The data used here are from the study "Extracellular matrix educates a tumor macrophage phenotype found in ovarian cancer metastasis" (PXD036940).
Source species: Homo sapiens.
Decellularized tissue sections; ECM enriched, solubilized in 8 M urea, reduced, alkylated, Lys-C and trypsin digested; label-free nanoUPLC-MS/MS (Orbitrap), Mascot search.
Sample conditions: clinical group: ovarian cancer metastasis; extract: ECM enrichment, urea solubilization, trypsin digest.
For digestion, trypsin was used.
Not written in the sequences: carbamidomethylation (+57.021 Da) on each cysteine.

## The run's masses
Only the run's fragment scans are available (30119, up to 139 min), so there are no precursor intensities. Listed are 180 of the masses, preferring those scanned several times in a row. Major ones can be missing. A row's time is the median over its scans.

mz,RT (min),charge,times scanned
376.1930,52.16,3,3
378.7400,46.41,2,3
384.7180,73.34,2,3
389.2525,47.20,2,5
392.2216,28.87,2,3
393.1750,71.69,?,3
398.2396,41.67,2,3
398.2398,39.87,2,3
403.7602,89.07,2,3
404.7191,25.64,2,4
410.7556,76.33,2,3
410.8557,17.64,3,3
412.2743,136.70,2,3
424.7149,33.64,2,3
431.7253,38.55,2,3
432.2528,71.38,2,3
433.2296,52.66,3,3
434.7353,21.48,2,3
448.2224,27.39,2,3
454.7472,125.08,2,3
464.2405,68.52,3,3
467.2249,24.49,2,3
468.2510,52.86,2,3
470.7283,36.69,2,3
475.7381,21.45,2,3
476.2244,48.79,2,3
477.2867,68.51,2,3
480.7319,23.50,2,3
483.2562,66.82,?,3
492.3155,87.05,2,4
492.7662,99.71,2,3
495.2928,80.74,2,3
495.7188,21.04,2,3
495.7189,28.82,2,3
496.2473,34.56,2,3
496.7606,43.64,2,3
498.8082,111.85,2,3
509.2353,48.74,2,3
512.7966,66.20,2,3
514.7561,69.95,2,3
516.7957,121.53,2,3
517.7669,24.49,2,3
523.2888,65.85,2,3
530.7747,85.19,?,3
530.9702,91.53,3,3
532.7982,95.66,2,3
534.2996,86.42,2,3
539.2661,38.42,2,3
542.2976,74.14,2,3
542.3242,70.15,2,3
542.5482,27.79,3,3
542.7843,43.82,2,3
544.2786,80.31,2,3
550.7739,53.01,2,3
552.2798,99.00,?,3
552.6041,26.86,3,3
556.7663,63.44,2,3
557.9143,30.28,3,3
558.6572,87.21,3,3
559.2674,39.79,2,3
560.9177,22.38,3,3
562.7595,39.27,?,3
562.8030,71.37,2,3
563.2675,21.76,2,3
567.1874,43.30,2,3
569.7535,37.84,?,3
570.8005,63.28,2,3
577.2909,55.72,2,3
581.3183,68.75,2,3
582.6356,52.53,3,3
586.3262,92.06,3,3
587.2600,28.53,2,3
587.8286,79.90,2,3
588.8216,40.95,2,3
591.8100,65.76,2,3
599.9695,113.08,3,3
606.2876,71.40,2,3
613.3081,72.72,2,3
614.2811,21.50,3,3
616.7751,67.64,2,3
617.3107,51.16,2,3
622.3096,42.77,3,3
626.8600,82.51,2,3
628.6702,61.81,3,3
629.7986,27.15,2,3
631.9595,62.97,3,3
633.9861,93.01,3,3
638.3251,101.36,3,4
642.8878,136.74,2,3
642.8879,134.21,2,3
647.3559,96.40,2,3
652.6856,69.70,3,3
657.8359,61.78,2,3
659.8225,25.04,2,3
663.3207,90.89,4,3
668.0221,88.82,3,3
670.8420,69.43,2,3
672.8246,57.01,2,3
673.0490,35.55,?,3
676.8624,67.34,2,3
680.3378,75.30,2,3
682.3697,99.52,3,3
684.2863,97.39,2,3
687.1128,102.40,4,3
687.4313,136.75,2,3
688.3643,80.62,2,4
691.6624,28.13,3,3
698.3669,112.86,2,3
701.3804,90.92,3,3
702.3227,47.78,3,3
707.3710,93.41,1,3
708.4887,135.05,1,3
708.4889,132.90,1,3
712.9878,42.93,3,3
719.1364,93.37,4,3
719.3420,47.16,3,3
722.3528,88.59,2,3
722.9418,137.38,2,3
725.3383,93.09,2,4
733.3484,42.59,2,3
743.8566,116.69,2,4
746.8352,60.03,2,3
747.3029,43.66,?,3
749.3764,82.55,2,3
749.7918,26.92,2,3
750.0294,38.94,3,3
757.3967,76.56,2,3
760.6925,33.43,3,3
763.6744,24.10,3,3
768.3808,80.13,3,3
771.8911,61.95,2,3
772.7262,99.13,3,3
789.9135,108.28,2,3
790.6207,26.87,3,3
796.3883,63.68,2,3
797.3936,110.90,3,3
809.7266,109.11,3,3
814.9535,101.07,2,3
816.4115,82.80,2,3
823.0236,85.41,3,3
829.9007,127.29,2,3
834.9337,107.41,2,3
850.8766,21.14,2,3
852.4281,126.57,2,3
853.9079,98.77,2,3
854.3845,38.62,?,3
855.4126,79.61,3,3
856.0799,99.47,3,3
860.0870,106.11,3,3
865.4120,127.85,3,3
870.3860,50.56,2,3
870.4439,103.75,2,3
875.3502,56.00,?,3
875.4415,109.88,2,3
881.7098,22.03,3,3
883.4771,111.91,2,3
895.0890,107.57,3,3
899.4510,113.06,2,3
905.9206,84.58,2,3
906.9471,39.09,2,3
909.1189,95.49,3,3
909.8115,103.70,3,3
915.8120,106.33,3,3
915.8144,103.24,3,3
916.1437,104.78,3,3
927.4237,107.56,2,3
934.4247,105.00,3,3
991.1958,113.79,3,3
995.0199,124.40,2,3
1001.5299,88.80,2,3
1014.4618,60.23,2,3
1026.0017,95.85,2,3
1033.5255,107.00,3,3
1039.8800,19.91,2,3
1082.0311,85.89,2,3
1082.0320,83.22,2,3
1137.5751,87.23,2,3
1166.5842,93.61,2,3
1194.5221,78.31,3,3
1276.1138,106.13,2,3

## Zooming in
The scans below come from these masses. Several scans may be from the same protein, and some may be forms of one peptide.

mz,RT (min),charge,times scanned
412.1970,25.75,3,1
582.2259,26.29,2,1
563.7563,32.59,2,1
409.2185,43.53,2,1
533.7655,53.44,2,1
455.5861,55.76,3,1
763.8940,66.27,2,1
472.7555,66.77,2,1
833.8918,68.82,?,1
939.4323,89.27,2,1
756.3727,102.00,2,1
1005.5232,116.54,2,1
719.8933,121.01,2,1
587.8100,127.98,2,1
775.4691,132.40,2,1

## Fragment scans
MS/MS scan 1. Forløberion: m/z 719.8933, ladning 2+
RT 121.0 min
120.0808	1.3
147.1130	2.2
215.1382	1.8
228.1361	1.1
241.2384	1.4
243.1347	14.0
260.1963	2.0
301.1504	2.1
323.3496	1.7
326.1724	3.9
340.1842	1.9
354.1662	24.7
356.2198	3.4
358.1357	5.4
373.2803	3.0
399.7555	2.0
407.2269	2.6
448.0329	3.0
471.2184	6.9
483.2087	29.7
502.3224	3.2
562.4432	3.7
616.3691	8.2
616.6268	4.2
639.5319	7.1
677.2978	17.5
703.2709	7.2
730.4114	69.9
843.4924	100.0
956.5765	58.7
Best hit: (pyro)-QELELLNNELLK [99%]
Peak identities:
843.49 → y7+
730.41 → y6+
956.58 → y8+
483.21 → b4+
354.17 → b3+
243.13 → EL internal
616.37 → y5+
471.22 → LNNE internal
358.14 → NNE internal
326.17 → a3+
356.22 → LEL internal
502.32 → y4+
373.28 → y3+
147.11 → y1+
260.20 → y2+
215.14 → EL-CO internal
228.14 → LN internal

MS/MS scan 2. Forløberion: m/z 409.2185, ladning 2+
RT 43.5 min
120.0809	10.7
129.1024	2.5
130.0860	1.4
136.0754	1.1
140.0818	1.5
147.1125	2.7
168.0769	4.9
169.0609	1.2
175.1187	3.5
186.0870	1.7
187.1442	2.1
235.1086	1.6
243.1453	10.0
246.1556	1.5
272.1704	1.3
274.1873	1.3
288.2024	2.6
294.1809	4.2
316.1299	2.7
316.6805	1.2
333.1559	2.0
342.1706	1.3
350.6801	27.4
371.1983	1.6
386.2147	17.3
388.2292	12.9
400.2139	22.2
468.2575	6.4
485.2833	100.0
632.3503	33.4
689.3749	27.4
Best hit: QGFPNRV [99%]
Peak identities:
485.28 → y4+
632.35 → y5+
689.37 → y6+
350.68 → b6++
400.21 → parent-H2O++
388.23 → y3+
120.08 → F immonium
243.15 → y4++
468.26 → y4-NH3+
168.08 → b2-H2O+
316.13 → b3-NH3+
333.16 → b3+
186.09 → b2+
342.17 → b6-NH3++
274.19 → y2+
316.68 → y5++
169.06 → b2-NH3+

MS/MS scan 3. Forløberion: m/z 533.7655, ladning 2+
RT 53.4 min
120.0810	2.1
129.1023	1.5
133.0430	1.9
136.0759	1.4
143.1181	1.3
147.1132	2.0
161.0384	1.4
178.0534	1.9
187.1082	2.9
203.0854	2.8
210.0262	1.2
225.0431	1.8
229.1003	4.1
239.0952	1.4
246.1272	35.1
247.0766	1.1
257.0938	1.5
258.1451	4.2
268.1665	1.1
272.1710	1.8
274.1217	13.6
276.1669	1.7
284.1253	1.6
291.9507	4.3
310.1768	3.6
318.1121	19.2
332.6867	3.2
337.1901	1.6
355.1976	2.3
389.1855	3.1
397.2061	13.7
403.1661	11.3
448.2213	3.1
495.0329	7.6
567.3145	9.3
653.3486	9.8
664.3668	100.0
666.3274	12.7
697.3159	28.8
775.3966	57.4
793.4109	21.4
Best hit: CLEPGISYK [99%]
Peak identities:
664.37 → y6+
775.40 → y7-H2O+
246.13 → a2+
793.41 → y7+
397.21 → y3+
274.12 → b2+
403.17 → b3+
567.31 → y5+
258.15 → GIS internal
310.18 → y2+
332.69 → y6++
355.20 → PGIS internal
147.11 → y1+
133.04 → a1+
284.13 → EPG internal
129.10 → y1-H2O+
136.08 → Y immonium
268.17 → PGI internal

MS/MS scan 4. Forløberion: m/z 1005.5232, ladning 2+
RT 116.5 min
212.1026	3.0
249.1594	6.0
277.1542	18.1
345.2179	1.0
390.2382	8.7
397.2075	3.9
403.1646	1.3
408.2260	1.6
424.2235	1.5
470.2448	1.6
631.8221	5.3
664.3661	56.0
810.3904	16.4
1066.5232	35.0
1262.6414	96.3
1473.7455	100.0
Best hit: YLIFPNPVCLEPGISYK [90%]
Peak identities:
1473.75 → y13+
1262.64 → y11+
664.37 → y6+
1066.52 → y9+
277.15 → b2+
390.24 → b3+
249.16 → a2+
631.82 → y11++
397.21 → y3+
212.10 → PN internal
470.24 → PVCL internal
408.23 → PNPV internal
403.16 → CLE internal

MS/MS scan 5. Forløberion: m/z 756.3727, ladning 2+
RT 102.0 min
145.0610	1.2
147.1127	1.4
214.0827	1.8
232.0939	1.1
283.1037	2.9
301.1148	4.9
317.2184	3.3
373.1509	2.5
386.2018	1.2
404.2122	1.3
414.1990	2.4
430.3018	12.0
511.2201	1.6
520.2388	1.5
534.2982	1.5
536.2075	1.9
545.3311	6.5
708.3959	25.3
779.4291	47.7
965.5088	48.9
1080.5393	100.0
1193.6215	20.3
Best hit: SGSSLDWAYDLGIK [99%]
Peak identities:
1080.54 → y9+
965.51 → y8+
779.43 → y7+
708.40 → y6+
1193.62 → y10+
430.30 → y4+
545.33 → y5+
301.11 → b4-H2O+
317.22 → y3+
373.15 → DWA internal
414.20 → b5-H2O+
214.08 → b3-H2O+
147.11 → y1+
145.06 → b2+
232.09 → b3+

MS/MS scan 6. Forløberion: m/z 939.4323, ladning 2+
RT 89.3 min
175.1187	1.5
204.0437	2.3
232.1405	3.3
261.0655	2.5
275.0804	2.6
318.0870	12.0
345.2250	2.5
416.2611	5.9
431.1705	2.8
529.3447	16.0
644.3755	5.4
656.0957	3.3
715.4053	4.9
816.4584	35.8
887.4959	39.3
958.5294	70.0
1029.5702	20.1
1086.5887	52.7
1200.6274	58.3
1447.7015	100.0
Best hit: (carb)-CGGLSCNGAAATADLALGR [90%]
Peak identities:
1447.70 → y15+
958.53 → y10+
1200.63 → y13+
1086.59 → y12+
887.50 → y9+
816.46 → y8+
1029.57 → y11+
529.34 → y5+
318.09 → b3+
416.26 → y4+
644.38 → y6+
715.41 → y7+
232.14 → y2+
431.17 → b4+
275.08 → CN internal
261.07 → b2+
345.23 → y3+
204.04 → b1+
175.12 → y1+

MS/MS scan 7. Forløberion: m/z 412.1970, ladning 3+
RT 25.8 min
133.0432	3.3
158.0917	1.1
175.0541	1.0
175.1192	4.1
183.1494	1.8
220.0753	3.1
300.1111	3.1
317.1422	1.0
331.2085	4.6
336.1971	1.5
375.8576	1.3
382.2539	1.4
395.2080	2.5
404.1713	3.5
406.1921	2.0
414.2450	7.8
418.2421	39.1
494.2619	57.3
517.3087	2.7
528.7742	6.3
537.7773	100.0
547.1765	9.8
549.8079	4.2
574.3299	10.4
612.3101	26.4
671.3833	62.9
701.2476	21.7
Best hit: CSCRPGVSGVR [99%]
Peak identities:
537.78 → y10++
671.38 → y7+
494.26 → y9++
418.24 → y4+
701.25 → b6-NH3+
574.33 → y6+
547.18 → b4-NH3+
414.25 → y8++
528.77 → y10-H2O++
331.21 → y3+
175.12 → y1+
404.17 → SCR internal
133.04 → a1+
220.08 → a2+
517.31 → y5+
406.19 → parent-H2O+++
336.20 → y7++
158.09 → y1-NH3+

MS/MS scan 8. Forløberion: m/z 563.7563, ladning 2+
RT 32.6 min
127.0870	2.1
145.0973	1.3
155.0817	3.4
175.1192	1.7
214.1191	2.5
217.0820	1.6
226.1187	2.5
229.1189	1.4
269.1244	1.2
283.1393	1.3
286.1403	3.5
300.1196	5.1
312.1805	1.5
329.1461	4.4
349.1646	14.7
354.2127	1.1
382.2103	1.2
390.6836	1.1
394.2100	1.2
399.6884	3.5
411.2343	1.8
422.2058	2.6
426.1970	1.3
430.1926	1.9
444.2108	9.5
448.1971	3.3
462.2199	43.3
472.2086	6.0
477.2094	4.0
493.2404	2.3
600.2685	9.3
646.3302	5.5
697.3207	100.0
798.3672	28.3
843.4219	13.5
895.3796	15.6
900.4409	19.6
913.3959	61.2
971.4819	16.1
Best hit: (carb)-GIDTPQCHR [85%] or something unlisted [15%]
Peak identities:
697.32 → y5+
913.40 → y7+
798.37 → y6+
895.38 → y7-H2O+
349.16 → y5++
600.27 → y4+
472.21 → y3+
329.15 → b3+
399.69 → y6++
448.20 → y7-H2O++
214.12 → b2+
226.12 → PQ internal
430.19 → b4+
175.12 → y1+
217.08 → DT internal
312.18 → y2+
229.12 → ID internal
390.68 → y6-H2O++

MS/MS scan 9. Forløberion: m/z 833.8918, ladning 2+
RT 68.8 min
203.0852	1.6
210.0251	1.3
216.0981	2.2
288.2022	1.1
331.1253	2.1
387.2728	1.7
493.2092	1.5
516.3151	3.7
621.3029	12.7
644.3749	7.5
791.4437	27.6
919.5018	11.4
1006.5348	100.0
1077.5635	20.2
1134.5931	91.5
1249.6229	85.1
Best hit: AMSQDGASQFQEVIR [90%]
Peak identities:
1006.53 → y8+
1134.59 → y10+
1249.62 → y11+
791.44 → y6+
1077.56 → y9+
919.50 → y7+
644.37 → y5+
516.32 → y4+
216.10 → SQ internal
331.13 → SQD internal
387.27 → y3+
203.09 → b2+
288.20 → y2+

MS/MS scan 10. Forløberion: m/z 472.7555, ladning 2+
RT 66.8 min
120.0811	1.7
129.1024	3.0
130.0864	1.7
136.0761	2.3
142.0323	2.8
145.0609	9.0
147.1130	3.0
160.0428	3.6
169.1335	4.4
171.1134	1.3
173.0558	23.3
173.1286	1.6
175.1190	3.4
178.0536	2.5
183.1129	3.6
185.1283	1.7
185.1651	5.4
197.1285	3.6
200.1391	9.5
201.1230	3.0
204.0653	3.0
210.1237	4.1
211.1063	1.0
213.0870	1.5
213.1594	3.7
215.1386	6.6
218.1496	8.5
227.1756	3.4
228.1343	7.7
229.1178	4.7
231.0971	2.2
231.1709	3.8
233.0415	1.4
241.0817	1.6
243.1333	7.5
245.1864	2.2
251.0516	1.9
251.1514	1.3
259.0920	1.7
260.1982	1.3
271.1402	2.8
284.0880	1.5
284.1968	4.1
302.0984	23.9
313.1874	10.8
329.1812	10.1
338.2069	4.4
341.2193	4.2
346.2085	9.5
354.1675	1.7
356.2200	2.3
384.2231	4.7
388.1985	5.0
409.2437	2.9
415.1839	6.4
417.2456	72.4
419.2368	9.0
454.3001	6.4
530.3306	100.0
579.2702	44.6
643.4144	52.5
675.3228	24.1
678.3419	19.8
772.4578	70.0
Best hit: (carb)-EEILAQAK [90%]
Peak identities:
530.33 → y5+
417.25 → y4+
772.46 → y7+
643.41 → y6+
302.10 → b2+
173.06 → b1+
313.19 → LAQ internal
329.18 → y3-NH3+
346.21 → y3+
200.14 → y2-H2O+
145.06 → a1+
218.15 → y2+
243.13 → EI internal
215.14 → EI-CO internal
415.18 → b3+
384.22 → LAQA internal
338.21 → EIL-H2O internal
227.18 → IL internal
147.11 → y1+
201.12 → y2-NH3+
129.10 → y1-H2O+
271.14 → AQA internal
356.22 → EIL internal
130.09 → y1-NH3+
185.13 → LA internal
284.09 → b2-H2O+

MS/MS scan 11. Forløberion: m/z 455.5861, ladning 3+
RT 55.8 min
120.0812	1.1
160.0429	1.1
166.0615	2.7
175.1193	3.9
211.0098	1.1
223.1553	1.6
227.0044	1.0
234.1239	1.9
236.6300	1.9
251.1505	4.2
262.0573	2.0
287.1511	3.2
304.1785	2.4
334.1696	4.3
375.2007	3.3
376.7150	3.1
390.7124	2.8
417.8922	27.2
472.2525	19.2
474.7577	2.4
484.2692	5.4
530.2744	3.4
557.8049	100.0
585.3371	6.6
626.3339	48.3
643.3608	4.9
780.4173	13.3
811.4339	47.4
Best hit: IHFRPELPAER [99%]
Peak identities:
557.80 → y9++
626.33 → y10++
811.43 → y7+
417.89 → y10+++
472.25 → y4+
780.42 → b6+
585.34 → y5+
484.27 → y8++
251.15 → b2+
175.12 → y1+
530.27 → FRPE internal
375.20 → y3+
390.71 → b6++
304.18 → FR internal
236.63 → y4++
223.16 → a2+
120.08 → F immonium

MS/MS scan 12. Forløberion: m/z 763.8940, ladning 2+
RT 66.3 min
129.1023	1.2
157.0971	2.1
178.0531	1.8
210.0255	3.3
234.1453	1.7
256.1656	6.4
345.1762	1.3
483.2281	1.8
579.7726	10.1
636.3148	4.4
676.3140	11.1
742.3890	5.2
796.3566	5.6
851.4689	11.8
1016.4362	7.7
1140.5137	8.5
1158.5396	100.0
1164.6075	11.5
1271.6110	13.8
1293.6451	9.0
Best hit: (carb)-LVIPNRDPTDESK [85%] or something unlisted [15%]
Peak identities:
1158.54 → y10+
1271.61 → y11+
851.47 → b7+
1164.61 → b10+
676.31 → y6+
579.77 → y10++
1293.65 → b11+
256.17 → b2+
636.31 → y11++
157.10 → b1+
483.23 → PNRD internal
234.15 → y2+
345.18 → y3-H2O+
129.10 → a1+

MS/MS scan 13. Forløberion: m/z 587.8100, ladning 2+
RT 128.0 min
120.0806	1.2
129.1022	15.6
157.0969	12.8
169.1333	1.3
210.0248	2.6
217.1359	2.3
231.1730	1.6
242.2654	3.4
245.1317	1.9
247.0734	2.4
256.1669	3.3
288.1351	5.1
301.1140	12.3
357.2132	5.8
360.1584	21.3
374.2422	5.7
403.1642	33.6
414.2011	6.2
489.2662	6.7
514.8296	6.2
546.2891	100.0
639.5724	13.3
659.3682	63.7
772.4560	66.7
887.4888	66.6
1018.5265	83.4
Best hit: (carb)-IMDLLGDQVK [85%] or something unlisted [15%]
Peak identities:
546.29 → y5+
1018.53 → y9+
772.46 → y7+
887.49 → y8+
659.37 → y6+
403.16 → b3+
360.16 → MDL internal
129.10 → a1+
157.10 → b1+
301.11 → GDQ internal
489.27 → y4+
414.20 → LGDQ internal
357.21 → y3-NH3+
374.24 → y3+
288.14 → b2+
247.07 → MD internal

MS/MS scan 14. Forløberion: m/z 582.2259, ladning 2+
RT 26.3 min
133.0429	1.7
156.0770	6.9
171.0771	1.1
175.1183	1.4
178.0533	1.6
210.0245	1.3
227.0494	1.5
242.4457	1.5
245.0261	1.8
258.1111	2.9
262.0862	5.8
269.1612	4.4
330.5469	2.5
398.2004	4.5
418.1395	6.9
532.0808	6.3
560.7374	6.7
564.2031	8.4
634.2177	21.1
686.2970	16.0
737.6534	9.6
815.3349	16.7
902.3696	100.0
Best hit: TCSECQELH [99%]
Peak identities:
902.37 → y7+
815.33 → y6+
686.30 → y5+
156.08 → y1+
418.14 → ECQ internal
262.09 → b2+
398.20 → y3+
269.16 → y2+
258.11 → QE internal
133.04 → C(cam) immonium

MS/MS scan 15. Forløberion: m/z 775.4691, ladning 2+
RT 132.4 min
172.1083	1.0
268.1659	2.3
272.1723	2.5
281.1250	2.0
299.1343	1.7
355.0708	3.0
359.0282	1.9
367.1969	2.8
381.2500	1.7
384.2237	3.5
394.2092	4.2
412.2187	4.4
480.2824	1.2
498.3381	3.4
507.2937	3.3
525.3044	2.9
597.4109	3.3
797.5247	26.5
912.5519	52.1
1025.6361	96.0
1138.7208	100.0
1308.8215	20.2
Best hit: SGPGLLIDSLVLLPR [99%]
Peak identities:
1138.72 → y10+
1025.64 → y9+
912.55 → y8+
797.52 → y7+
1308.82 → y12+
412.22 → b5+
394.21 → b5-H2O+
384.22 → a5+
498.34 → y4+
597.41 → y5+
507.29 → b6-H2O+
525.30 → b6+
272.17 → y2+
268.17 → PGL internal
281.13 → b4-H2O+
381.25 → PGLL internal
299.13 → b4+

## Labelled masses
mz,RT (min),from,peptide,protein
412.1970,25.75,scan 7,CSCRPGVSGVR,LAMB2
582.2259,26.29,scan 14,TCSECQELH,LAMB2
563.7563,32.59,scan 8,(carb)-GIDTPQCHR,LAMB2
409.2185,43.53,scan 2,QGFPNRV,MYH9
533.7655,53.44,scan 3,CLEPGISYK,LAMB2
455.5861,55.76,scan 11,IHFRPELPAER,MAOA
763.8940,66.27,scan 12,(carb)-LVIPNRDPTDESK,TNS1
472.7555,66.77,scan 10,(carb)-EEILAQAK,MYH9
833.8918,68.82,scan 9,AMSQDGASQFQEVIR,UGP2
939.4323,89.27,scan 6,(carb)-CGGLSCNGAAATADLALGR,LAMB2
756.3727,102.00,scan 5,SGSSLDWAYDLGIK,CPA3
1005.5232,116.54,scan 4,YLIFPNPVCLEPGISYK,LAMB2
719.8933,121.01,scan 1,(pyro)-QELELLNNELLK,ANGPTL2
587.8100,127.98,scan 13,(carb)-IMDLLGDQVK,MAOA
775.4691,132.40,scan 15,SGPGLLIDSLVLLPR,LAMB2

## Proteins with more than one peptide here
- Scans 2 and 10: 2 peptides of Myosin-9 (MYH9, P35579). These scans cover residues 706-712 and 1662-1669 of its 1960 residues.
- Scans 3, 4, 6, 7, 8, 14 and 15: 7 peptides of Laminin subunit beta-2 (LAMB2, P55268). These scans cover residues 674-690, 709-723, 1124-1132, 1149-1157, 1162-1172 and 1437-1455 of its 1798 residues.
- Scans 11 and 13: 2 peptides of Amine oxidase [flavin-containing] A (MAOA, P21397). These scans cover residues 230-239 and 281-291 of its 527 residues.